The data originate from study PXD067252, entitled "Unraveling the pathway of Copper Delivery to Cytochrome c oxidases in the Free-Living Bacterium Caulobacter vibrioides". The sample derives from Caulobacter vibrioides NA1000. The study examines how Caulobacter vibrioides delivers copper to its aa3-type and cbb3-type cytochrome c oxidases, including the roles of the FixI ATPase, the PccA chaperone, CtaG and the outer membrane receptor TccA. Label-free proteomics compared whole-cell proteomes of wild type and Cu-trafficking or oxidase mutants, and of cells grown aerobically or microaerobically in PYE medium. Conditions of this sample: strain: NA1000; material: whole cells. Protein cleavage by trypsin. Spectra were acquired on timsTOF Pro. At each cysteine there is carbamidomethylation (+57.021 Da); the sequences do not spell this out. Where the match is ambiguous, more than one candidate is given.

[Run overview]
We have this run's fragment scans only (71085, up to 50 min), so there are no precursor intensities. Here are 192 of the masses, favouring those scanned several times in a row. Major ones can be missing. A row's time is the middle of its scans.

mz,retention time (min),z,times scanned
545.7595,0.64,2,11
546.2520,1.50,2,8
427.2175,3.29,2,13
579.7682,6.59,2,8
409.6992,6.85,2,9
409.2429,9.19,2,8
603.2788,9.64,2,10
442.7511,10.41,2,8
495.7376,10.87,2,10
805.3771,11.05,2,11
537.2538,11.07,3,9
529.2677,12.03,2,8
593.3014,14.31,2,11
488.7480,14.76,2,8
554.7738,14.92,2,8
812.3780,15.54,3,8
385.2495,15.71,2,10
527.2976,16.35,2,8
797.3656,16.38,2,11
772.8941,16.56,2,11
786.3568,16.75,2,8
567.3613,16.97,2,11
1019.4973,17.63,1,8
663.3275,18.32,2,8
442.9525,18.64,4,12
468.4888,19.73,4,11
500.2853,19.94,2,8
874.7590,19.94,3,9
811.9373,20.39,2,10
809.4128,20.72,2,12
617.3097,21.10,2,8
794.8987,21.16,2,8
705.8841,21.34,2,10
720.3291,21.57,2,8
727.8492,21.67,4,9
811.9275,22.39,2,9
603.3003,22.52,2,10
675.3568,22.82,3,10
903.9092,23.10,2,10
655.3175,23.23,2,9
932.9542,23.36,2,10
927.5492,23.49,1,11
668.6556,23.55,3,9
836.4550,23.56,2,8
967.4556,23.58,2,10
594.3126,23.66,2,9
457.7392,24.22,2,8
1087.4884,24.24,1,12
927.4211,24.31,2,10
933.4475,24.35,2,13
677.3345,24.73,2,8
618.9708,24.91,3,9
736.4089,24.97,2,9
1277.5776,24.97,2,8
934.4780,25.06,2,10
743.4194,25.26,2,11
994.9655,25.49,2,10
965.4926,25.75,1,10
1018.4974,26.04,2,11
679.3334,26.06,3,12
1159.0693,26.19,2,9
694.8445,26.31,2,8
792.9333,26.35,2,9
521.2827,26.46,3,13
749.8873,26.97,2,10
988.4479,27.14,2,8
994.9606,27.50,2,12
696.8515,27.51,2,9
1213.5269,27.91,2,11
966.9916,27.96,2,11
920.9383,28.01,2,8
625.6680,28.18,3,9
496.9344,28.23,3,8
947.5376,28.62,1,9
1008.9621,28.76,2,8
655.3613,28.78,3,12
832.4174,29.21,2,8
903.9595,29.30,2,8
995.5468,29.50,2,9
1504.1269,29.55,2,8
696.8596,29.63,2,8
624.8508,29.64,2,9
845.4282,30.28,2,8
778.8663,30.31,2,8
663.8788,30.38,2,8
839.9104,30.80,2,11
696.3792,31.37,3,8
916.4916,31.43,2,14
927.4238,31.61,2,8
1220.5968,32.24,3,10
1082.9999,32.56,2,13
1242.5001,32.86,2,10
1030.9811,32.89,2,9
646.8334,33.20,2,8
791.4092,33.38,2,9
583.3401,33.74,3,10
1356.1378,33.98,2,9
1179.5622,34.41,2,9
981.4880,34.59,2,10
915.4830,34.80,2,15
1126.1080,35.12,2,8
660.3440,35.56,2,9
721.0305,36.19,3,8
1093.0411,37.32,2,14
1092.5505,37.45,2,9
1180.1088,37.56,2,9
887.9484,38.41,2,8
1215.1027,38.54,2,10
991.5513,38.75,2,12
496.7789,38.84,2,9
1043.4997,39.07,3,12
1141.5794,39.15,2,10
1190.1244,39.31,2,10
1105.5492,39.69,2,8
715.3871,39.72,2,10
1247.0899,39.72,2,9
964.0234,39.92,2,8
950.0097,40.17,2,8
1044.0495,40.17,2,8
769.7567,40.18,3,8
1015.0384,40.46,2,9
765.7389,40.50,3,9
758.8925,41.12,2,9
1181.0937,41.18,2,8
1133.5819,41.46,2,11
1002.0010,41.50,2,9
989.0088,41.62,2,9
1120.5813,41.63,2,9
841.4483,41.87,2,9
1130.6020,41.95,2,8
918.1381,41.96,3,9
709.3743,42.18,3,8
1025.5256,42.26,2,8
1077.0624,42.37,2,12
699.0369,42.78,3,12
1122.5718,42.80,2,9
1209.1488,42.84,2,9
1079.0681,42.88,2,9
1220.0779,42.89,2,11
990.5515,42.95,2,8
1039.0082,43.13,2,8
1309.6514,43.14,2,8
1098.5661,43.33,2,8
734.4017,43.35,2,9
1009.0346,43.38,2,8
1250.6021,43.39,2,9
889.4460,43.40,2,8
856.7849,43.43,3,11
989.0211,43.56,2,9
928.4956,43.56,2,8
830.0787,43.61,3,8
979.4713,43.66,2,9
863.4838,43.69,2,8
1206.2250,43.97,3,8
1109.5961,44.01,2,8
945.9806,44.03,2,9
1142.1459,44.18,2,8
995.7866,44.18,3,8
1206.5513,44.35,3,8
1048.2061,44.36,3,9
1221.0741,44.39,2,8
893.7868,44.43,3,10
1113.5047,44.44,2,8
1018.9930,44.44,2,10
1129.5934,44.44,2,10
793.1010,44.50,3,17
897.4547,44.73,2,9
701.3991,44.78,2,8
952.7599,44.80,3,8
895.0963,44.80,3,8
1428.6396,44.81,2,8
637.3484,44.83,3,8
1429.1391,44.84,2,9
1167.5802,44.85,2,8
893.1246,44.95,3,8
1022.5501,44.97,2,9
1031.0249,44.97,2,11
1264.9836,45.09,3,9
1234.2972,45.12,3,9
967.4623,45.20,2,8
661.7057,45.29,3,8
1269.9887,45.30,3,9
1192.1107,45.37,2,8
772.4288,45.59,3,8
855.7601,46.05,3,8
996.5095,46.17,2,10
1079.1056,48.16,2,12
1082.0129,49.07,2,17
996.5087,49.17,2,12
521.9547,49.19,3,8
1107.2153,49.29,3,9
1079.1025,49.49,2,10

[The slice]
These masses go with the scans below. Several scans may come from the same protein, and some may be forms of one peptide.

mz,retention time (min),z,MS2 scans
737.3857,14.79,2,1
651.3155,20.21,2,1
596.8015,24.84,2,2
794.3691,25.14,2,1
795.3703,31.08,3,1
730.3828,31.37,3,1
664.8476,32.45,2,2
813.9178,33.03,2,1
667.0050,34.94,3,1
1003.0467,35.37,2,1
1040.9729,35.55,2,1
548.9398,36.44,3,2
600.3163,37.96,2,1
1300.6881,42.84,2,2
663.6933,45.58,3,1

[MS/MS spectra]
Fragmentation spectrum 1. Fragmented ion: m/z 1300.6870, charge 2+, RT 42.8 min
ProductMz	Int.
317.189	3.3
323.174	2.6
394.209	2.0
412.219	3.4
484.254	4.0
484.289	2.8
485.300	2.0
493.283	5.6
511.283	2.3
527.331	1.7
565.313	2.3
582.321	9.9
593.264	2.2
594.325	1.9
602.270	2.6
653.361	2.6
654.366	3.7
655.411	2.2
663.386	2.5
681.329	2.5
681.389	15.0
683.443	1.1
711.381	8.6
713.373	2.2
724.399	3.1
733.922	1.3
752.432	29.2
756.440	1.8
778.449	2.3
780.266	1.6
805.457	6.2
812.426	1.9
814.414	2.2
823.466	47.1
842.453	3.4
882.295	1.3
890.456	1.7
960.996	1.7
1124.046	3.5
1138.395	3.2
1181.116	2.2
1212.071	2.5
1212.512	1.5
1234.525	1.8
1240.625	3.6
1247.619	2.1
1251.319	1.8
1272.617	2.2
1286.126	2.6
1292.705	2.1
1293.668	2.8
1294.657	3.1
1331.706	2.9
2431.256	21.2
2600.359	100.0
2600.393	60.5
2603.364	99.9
Call: VAPATAAVAAPPAWIMAQATPEPAAAR
Estimated confidence: very likely
From: DNA 3'-5' helicase (addA, A0A0H3CCR6)
What each peak is: {"2600.359": "prec+", "823.466": "b10+", "752.432": "b9+", "681.389": "b8+", "582.321": "b7+", "711.381": "y7+", "805.457": "b10-H2O+", "493.283": "b6-H2O+", "412.219": "int(PATAA)", "317.189": "y3+", "663.386": "b8-H2O+", "511.283": "b6+", "565.313": "int(PPAWI)", "812.426": "y8+"}

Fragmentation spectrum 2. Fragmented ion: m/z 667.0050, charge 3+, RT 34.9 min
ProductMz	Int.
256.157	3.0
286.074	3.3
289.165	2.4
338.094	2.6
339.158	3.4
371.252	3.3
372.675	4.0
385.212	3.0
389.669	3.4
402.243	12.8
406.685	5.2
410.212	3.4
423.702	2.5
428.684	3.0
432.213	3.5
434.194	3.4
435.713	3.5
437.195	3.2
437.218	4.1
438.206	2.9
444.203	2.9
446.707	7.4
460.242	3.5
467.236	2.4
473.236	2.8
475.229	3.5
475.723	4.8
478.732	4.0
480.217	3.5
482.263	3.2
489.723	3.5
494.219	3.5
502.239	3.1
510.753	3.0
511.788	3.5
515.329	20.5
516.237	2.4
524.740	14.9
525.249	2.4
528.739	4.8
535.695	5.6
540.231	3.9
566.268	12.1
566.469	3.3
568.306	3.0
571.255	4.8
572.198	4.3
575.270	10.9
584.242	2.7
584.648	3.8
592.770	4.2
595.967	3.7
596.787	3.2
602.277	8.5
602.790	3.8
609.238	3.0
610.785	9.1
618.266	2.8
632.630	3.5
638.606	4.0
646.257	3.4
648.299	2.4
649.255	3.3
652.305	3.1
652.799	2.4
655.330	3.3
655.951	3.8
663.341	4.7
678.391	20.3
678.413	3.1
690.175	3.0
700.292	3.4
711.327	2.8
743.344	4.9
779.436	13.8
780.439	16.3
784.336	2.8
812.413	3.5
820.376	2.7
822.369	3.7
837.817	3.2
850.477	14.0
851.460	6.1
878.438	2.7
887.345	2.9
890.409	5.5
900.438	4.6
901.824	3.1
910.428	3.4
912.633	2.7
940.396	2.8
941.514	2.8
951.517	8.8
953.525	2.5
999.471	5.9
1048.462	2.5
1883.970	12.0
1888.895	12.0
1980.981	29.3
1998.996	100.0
Call: DDKRNNFSATATYLLNR
Estimated confidence: near certain
From: Beta-barrel porin type 2 (CCNA_00162, A0A0H3C3X1)
What each peak is: {"1998.996": "prec+", "515.329": "y4+", "678.391": "y5+", "524.740": "b9++", "850.477": "y7+", "779.436": "y6+", "402.243": "y3+", "566.268": "b10-H2O++", "1883.970": "y16+", "575.270": "b10++", "610.785": "b11++", "951.517": "y8+", "602.277": "b11-NH3++", "890.409": "b7+", "743.344": "b6+", "480.217": "b8-H2O++", "812.413": "y14-NH3++", "511.788": "y9++", "437.195": "b7-NH3++", "652.305": "b12-H2O++", "385.212": "y3-NH3+", "1048.462": "b9+", "652.799": "b12-NH3++", "289.165": "y2+", "516.237": "b9-NH3++"}

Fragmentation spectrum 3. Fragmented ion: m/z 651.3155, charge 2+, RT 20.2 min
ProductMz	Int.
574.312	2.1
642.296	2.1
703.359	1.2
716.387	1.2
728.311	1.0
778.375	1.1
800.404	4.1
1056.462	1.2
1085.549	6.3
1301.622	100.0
Call: SEERPEWAAAR
Estimated confidence: very likely
From: DNA 3'-5' helicase (addA, A0A0H3CCR6)
What each peak is: {"1301.622": "prec+", "1085.549": "y9+", "800.404": "y7+", "574.312": "y5+", "703.359": "y6+", "1056.462": "b9+", "728.311": "b6+"}

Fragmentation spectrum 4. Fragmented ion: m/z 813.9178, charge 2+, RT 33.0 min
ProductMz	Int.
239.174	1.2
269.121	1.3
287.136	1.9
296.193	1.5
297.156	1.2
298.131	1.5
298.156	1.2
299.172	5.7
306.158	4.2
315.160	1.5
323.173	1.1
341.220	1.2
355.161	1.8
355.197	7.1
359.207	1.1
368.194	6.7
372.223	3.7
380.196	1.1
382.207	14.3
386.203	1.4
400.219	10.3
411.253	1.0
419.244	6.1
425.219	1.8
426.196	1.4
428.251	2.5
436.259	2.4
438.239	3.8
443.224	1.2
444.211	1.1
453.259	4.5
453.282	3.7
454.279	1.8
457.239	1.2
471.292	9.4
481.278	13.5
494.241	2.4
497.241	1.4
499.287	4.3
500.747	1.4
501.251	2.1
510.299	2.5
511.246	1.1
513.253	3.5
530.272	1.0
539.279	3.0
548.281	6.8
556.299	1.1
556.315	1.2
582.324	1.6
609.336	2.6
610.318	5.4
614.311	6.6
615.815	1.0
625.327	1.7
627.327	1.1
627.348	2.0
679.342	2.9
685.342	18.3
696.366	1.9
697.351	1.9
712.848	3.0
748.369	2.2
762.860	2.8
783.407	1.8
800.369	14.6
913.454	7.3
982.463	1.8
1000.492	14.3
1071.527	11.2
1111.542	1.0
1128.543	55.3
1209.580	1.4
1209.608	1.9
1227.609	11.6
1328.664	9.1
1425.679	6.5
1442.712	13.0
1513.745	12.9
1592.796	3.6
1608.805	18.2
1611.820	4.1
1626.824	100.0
Call: IANTVGASIDHELMR
Estimated confidence: near certain
From: Beta-barrel porin type 2 (CCNA_00162, A0A0H3C3X1)
What each peak is: {"1626.824": "prec+", "1128.543": "y10+", "685.342": "y5+", "800.369": "y6+", "382.207": "b4-H2O+", "1000.492": "y8+", "481.278": "b5-H2O+", "1442.712": "y13+", "1513.745": "y14+", "1227.609": "y11+", "1071.527": "y9+", "400.219": "b4+", "471.292": "a5+", "1328.664": "y12+", "913.454": "y7+", "548.281": "y4+", "614.311": "y11++", "1425.679": "y13-NH3+", "419.244": "y3+", "299.172": "b3+", "610.318": "b7-NH3+", "499.287": "b5+", "306.158": "y2+", "372.223": "a4+", "539.279": "b6-NH3+", "712.848": "y13-H2O++", "609.336": "b7-H2O+", "748.369": "y14-H2O++", "627.348": "b7+", "287.136": "int(ANT)", "1209.608": "y11-H2O+", "696.366": "b8-H2O+", "697.351": "b8-NH3+", "982.463": "y8-H2O+", "500.747": "y8++", "386.203": "int(ANTV)", "457.239": "y7++", "556.315": "b6+", "380.196": "int(HEL)", "530.272": "y4-H2O+"}

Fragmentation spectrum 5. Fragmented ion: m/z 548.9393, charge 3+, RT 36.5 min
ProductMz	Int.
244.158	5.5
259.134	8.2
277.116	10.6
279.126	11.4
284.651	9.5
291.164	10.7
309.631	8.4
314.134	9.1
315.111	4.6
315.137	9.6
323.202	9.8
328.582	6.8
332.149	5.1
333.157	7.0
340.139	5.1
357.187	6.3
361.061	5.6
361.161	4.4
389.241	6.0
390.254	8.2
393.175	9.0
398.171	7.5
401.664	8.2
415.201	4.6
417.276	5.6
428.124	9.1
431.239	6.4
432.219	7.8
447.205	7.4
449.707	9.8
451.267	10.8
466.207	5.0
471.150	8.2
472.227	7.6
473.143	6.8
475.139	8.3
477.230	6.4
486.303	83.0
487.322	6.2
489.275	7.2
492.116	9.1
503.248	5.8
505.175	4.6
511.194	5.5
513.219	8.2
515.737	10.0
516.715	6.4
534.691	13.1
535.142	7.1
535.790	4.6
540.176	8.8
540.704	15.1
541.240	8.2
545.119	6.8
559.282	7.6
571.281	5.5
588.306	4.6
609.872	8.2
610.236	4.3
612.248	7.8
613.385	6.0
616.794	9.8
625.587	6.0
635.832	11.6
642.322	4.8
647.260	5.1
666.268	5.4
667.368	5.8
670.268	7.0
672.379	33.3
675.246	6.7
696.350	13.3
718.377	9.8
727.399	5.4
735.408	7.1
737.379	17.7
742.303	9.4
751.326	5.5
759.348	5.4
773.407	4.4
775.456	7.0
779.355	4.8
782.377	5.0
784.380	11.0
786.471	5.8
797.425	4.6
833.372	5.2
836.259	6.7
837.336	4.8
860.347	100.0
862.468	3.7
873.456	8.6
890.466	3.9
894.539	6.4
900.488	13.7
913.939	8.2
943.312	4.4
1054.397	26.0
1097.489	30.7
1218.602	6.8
Call: HGHPGCVDLWPLTR
Estimated confidence: very likely
From: DNA 3'-5' helicase (addA, A0A0H3CCR6)
What each peak is: {"860.347": "b8+", "486.303": "y4+", "672.379": "y5+", "900.488": "y7+", "314.134": "b3-H2O+", "332.149": "b3+", "315.111": "int(PGC)"}

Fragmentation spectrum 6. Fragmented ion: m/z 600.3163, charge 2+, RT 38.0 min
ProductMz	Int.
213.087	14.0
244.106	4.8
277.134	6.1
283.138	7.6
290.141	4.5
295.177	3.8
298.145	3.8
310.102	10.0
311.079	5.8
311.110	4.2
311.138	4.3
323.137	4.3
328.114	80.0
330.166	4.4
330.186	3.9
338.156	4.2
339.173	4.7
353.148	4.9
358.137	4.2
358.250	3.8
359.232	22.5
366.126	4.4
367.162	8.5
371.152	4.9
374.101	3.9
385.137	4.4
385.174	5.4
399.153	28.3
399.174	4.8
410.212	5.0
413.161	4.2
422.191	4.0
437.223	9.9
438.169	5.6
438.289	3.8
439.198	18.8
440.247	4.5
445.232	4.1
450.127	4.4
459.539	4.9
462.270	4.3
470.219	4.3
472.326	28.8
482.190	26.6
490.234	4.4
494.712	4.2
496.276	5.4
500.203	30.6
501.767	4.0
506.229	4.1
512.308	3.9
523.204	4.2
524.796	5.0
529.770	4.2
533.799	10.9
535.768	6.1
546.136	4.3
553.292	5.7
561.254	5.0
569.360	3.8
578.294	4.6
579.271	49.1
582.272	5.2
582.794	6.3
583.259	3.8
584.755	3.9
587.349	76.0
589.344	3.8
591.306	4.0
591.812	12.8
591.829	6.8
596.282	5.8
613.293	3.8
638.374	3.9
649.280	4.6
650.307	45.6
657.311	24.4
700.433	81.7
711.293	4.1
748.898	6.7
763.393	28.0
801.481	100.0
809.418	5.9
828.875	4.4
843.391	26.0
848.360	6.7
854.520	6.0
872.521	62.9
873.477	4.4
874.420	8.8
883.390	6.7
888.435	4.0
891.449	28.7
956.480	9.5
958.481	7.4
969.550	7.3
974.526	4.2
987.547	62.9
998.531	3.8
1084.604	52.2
Call: DPDATLDLALR
Estimated confidence: near certain
From: DNA 3'-5' helicase (addA, A0A0H3CCR6)
What each peak is: {"801.481": "y7+", "700.433": "y6+", "328.114": "b3+", "587.349": "y5+", "872.521": "y8+", "987.547": "y9+", "1084.604": "y10+", "500.203": "b5+", "472.326": "y4+", "399.153": "b4+", "482.190": "b5-H2O+", "213.087": "b2+", "591.812": "prec-NH3++", "533.799": "y10-H2O++", "310.102": "b3-H2O+", "969.550": "y9-H2O+", "854.520": "y8-H2O+", "385.174": "int(PDAT)", "330.166": "int(TLD)", "591.306": "prec-H2O++", "613.293": "b6+"}

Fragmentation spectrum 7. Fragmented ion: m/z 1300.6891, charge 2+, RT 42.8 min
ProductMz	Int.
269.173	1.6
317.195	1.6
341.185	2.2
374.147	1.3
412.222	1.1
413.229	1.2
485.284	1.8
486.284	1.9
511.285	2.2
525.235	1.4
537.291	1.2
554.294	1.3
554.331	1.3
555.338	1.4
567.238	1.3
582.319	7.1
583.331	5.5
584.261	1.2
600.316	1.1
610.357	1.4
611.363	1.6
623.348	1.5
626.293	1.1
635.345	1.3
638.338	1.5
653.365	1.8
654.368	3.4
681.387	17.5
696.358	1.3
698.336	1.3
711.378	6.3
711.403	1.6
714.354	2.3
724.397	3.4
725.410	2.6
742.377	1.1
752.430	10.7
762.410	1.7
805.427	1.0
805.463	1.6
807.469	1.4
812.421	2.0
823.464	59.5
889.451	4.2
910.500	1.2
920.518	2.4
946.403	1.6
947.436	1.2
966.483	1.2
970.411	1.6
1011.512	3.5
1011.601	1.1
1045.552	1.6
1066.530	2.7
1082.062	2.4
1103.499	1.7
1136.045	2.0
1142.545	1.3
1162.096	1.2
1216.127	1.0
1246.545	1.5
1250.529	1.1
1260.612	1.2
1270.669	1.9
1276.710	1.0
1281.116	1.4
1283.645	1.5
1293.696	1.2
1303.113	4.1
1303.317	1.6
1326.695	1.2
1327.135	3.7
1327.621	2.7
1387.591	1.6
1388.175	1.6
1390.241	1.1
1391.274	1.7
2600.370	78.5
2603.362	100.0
Same precursor as scan 1 and at about the same time. Shared peaks include that scan's b6+, b7+, b8+, b9+, b10+, y3+, y7+ and y8+.
Call: VAPATAAVAAPPAWIMAQATPEPAAAR
Estimated confidence: very likely
From: DNA 3'-5' helicase (addA, A0A0H3CCR6)
What each peak is: {"2600.370": "prec+", "823.464": "b10+", "681.387": "b8+", "752.430": "b9+", "582.319": "b7+", "711.378": "y7+", "889.451": "y17++", "1011.512": "y10+", "920.518": "b11+", "511.285": "b6+", "812.421": "y8+", "485.284": "y5+", "805.463": "b10-H2O+", "317.195": "y3+", "1045.552": "y21++", "554.331": "a7+", "1326.695": "y13+"}

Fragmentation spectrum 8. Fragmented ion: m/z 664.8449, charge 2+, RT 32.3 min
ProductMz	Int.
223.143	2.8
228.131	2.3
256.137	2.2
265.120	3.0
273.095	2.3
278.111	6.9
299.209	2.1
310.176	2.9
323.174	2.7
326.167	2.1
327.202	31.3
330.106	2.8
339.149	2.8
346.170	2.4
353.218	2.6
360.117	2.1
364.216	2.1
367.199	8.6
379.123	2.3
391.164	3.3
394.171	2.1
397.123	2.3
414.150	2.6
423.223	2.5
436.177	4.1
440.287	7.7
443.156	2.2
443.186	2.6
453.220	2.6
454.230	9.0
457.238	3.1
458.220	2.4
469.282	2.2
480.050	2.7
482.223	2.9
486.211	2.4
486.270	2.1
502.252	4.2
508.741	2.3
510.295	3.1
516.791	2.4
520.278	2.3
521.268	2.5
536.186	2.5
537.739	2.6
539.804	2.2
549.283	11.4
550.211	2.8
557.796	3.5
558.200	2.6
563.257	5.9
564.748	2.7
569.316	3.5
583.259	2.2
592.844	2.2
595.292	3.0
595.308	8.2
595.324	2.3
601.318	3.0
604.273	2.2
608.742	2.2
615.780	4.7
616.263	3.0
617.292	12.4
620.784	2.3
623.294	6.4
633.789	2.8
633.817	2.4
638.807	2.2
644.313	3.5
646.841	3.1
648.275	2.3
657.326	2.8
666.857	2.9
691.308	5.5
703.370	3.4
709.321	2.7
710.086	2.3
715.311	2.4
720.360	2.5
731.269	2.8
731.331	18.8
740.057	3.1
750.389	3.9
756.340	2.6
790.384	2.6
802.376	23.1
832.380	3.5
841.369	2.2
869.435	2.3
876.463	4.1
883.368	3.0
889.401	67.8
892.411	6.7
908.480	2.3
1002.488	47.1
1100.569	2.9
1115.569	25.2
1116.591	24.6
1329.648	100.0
Call: NVLLSANYSYGK
Estimated confidence: near certain
From: Beta-barrel porin type 2 (CCNA_00162, A0A0H3C3X1)
What each peak is: {"889.401": "y8+", "1002.488": "y9+", "327.202": "b3+", "1115.569": "y10+", "802.376": "y7+", "731.331": "y6+", "617.292": "y5+", "549.283": "y10-H2O++", "454.230": "y4+", "367.199": "y3+", "440.287": "b4+", "278.111": "int(NY)", "510.295": "b5-NH3+", "310.176": "b3-NH3+", "299.209": "a3+"}

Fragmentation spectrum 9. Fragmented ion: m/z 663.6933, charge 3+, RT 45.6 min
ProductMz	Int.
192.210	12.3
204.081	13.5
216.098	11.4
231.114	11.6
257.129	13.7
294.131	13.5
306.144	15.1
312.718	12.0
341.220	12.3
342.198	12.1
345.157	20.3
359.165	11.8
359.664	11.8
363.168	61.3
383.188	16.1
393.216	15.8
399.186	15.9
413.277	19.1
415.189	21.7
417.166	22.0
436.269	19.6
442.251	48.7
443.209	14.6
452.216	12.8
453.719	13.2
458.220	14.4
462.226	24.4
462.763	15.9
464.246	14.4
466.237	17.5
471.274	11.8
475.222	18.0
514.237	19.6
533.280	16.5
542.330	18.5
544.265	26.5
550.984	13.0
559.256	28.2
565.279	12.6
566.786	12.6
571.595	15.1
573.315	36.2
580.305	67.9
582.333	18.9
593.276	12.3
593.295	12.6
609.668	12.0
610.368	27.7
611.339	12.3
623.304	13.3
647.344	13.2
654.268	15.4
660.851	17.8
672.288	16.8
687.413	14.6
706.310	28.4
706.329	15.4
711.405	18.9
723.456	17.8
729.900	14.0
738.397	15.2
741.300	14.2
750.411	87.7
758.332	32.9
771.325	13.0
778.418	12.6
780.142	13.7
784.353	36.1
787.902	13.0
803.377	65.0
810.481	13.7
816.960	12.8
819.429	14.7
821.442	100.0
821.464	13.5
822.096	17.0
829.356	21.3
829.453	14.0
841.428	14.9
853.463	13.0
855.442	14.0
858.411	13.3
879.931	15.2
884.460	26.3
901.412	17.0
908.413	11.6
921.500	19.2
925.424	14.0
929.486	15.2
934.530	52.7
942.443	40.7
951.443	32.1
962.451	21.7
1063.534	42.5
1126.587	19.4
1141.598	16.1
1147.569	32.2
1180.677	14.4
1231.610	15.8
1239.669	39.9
Call: VAEDTQNALLLAGLYIER
Estimated confidence: very likely
From: DNA 3'-5' helicase (addA, A0A0H3CCR6)
What each peak is: {"821.442": "y7+", "750.411": "y6+", "580.305": "y4+", "934.530": "y8+", "942.443": "b9+", "1239.669": "b12+", "758.332": "b7+", "415.189": "b4+", "829.356": "b8+", "741.300": "b7-NH3+", "925.424": "b9-NH3+"}

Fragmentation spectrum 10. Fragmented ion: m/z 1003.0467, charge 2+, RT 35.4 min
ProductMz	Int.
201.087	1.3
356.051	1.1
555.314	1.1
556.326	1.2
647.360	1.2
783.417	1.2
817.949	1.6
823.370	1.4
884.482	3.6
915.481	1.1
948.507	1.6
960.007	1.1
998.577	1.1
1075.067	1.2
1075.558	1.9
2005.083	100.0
Call: AEVALAGTSAHLPQGLAVSGR
Estimated confidence: toss-up
From: DNA 3'-5' helicase (addA, A0A0H3CCR6), if the peptide is right
What each peak is: {"2005.083": "prec+", "884.482": "y9+", "817.949": "y17++", "201.087": "b2+", "555.314": "b6+"}

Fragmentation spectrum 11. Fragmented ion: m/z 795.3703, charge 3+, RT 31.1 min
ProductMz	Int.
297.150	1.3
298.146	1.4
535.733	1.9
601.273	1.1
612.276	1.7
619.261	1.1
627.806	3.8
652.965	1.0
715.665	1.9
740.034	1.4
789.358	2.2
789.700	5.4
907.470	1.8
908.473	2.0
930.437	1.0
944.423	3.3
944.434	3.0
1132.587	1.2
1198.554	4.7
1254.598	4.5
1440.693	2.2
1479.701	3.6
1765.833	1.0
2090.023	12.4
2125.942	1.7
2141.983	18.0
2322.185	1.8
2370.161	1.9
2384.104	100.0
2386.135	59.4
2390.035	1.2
Call: ELPGEDREAWEKPLDEEGER
Estimated confidence: toss-up
From: DNA 3'-5' helicase (addA, A0A0H3CCR6), if the peptide is right
What each peak is: {"2384.104": "prec+", "2141.983": "y18+", "789.700": "prec-NH3+++", "944.434": "y8+", "789.358": "prec-H2O+++", "1440.693": "b12+", "619.261": "y5+", "1765.833": "b15+"}

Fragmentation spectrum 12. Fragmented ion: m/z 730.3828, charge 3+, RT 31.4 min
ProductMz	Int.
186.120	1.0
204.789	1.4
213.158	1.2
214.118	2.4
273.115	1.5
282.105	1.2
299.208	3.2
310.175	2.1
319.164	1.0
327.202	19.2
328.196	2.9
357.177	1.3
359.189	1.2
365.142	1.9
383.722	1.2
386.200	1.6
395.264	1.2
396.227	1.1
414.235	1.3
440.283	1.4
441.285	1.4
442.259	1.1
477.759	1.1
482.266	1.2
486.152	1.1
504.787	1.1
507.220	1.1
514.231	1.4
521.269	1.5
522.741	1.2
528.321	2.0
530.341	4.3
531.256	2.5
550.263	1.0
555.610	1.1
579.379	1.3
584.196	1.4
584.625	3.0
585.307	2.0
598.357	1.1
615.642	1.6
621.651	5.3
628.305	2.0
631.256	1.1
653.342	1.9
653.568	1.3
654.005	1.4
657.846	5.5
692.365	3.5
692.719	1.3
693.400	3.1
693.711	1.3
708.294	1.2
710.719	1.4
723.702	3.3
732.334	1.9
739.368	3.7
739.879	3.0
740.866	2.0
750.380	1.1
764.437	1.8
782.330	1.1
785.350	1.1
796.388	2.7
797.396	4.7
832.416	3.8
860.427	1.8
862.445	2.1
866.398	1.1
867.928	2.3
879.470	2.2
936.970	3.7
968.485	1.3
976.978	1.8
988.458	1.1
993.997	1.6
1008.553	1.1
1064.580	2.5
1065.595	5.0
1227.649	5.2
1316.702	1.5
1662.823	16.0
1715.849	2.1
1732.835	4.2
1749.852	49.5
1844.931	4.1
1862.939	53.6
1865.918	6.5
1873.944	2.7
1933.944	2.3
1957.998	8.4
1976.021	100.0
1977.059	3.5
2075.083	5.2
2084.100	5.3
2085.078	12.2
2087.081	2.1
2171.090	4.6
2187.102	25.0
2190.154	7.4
Against scan 8, the neutral mass is about 860.45 Da heavier. The peaks in common include scan 8's b3+ and b4+. Moved by the same mass: scan 8's y3+ to 1227.649 (y11+ here), y7+ to 1662.823 (y15+ here), y8+ to 1749.852 (y16+ here), y9+ to 1862.939 (y17+ here), y10+ to 1976.021 (y18+ here).
Call: NVLLSANYSYGKDAYKGVAR
Estimated confidence: near certain
From: Beta-barrel porin type 2 (CCNA_00162, A0A0H3C3X1)
What each peak is: {"1976.021": "y18+", "1862.939": "y17+", "1749.852": "y16+", "327.202": "b3+", "1662.823": "y15+", "1957.998": "y18-H2O+", "657.846": "y12++", "621.651": "y17+++", "1227.649": "y11+", "2075.083": "y19+", "530.341": "y5+", "1732.835": "y16-NH3+", "1844.931": "b17+", "739.368": "y13++", "692.365": "y19+++", "299.208": "a3+", "693.400": "y6+", "739.879": "b14-H2O++", "328.196": "y3-NH3+", "796.388": "y14++", "1064.580": "y10+", "214.118": "b2+", "879.470": "y8+", "310.175": "b3-NH3+", "862.445": "y8-NH3+", "365.142": "int(NYS)", "764.437": "y7+", "386.200": "int(LSAN)", "440.283": "b4+", "213.158": "int(VL)", "598.357": "b6+", "186.120": "a2+"}

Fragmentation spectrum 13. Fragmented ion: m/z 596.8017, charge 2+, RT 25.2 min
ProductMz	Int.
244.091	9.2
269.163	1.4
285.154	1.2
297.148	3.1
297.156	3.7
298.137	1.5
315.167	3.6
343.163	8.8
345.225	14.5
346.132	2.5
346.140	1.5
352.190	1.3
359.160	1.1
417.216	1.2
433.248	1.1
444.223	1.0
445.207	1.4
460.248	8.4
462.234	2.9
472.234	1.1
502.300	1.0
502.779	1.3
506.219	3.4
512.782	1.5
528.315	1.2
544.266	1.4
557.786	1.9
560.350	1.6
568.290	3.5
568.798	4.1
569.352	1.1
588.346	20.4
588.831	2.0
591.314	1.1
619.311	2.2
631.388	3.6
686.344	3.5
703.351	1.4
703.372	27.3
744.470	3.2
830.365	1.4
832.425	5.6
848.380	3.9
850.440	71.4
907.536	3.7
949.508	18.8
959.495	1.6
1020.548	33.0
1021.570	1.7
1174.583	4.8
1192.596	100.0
Call: GDAVFDKDLGR
Estimated confidence: near certain
From: DNA 3'-5' helicase (addA, A0A0H3CCR6)
What each peak is: {"1192.596": "prec+", "850.440": "y7+", "1020.548": "y9+", "703.372": "y6+", "588.346": "y5+", "949.508": "y8+", "345.225": "y3+", "244.091": "b3+", "343.163": "b4+", "460.248": "y4+", "832.425": "y7-H2O+", "848.380": "b8+", "315.167": "a4+", "568.290": "y10++", "686.344": "y6-NH3+", "830.365": "b8-H2O+", "352.190": "y6++", "417.216": "y7-NH3++", "472.234": "b9-H2O++"}

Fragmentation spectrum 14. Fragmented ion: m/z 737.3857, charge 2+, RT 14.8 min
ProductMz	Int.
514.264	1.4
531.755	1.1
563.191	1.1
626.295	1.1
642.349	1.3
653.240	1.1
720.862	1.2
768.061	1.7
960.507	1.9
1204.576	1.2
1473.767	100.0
Call: LREDKESQEALR
Estimated confidence: very likely
From: DNA 3'-5' helicase (addA, A0A0H3CCR6)
What each peak is: {"1473.767": "prec+", "960.507": "y8+", "514.264": "b4+", "642.349": "b5+", "1204.576": "y10+"}

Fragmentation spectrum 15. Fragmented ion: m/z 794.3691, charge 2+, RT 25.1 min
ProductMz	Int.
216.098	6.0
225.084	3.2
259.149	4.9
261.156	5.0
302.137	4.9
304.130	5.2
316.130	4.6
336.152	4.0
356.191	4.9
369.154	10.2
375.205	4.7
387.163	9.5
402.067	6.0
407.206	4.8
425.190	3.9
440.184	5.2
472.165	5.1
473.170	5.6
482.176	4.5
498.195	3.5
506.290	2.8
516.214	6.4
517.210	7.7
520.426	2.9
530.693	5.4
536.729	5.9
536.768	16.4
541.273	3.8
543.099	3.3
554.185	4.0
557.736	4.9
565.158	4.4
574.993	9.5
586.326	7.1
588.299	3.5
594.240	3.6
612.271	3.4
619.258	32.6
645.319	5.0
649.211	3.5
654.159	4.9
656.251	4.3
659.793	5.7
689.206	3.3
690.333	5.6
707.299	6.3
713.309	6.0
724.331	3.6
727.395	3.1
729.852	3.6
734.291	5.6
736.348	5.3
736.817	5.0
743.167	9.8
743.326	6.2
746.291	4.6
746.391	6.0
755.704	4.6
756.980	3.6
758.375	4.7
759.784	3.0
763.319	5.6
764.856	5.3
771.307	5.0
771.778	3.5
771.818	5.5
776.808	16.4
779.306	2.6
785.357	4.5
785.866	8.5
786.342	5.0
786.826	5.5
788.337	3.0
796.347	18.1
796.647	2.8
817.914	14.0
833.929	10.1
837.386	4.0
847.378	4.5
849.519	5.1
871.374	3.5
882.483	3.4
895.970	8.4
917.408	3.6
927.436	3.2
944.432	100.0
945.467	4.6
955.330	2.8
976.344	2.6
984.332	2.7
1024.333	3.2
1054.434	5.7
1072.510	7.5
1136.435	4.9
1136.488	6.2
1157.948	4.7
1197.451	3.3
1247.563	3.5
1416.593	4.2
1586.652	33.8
Call: EAWEKPLDEEGER
Estimated confidence: near certain
From: DNA 3'-5' helicase (addA, A0A0H3CCR6)
What each peak is: {"944.432": "y8+", "619.258": "y5+", "536.768": "y9++", "369.154": "b3-H2O+", "387.163": "b3+", "785.866": "prec-NH3++", "1072.510": "y9+", "516.214": "b4+", "707.299": "b12++", "734.291": "y6+", "785.357": "prec-H2O++", "847.378": "y7+", "541.273": "int(WEKP)", "724.331": "b6-NH3+", "729.852": "y12++", "498.195": "b4-H2O+"}

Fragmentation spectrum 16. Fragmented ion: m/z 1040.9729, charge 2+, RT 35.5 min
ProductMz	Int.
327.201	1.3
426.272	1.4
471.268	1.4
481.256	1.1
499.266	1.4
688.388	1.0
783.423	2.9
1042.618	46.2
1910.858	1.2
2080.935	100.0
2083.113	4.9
Call: AVAAWVDSHDDAFSEAYAR
Estimated confidence: toss-up
From: DNA 3'-5' helicase (addA, A0A0H3CCR6), if the peptide is right
What each peak is: {"2080.935": "prec+", "471.268": "a5+", "499.266": "b5+", "1910.858": "y17+", "481.256": "b5-H2O+"}

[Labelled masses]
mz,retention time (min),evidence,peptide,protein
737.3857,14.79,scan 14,LREDKESQEALR,addA
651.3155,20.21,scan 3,SEERPEWAAAR,addA
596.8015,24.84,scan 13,GDAVFDKDLGR,addA
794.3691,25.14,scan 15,EAWEKPLDEEGER,addA
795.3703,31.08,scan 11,ELPGEDREAWEKPLDEEGER (uncertain),"addA, if the peptide is right"
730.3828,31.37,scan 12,NVLLSANYSYGKDAYKGVAR,Beta-barrel porin type 2 (A0A0H3C3X1)
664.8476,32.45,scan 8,NVLLSANYSYGK,Beta-barrel porin type 2 (A0A0H3C3X1)
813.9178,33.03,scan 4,IANTVGASIDHELMR,Beta-barrel porin type 2 (A0A0H3C3X1)
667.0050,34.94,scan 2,DDKRNNFSATATYLLNR,Beta-barrel porin type 2 (A0A0H3C3X1)
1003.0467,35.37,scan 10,AEVALAGTSAHLPQGLAVSGR (uncertain),"addA, if the peptide is right"
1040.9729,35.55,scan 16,AVAAWVDSHDDAFSEAYAR (uncertain),"addA, if the peptide is right"
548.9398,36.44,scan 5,HGHPGCVDLWPLTR,addA
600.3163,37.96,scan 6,DPDATLDLALR,addA
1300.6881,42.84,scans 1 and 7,VAPATAAVAAPPAWIMAQATPEPAAAR,addA
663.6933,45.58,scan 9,VAEDTQNALLLAGLYIER,addA

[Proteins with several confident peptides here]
- Scans 1, 3, 5, 6, 7, 9, 13, 14 and 15: 8 peptides of DNA 3'-5' helicase (addA, A0A0H3CCR6). These scans cover residues 274-284, 334-351, 523-536, 544-556, 577-587, 689-699, 850-861 and 932-958 of its 1153 residues. Scans 10, 11 and 16 may belong here too.
- Scans 2, 4, 8 and 12: 4 peptides of Beta-barrel porin type 2 (CCNA_00162, A0A0H3C3X1). These scans cover residues 334-385 of its 422 residues.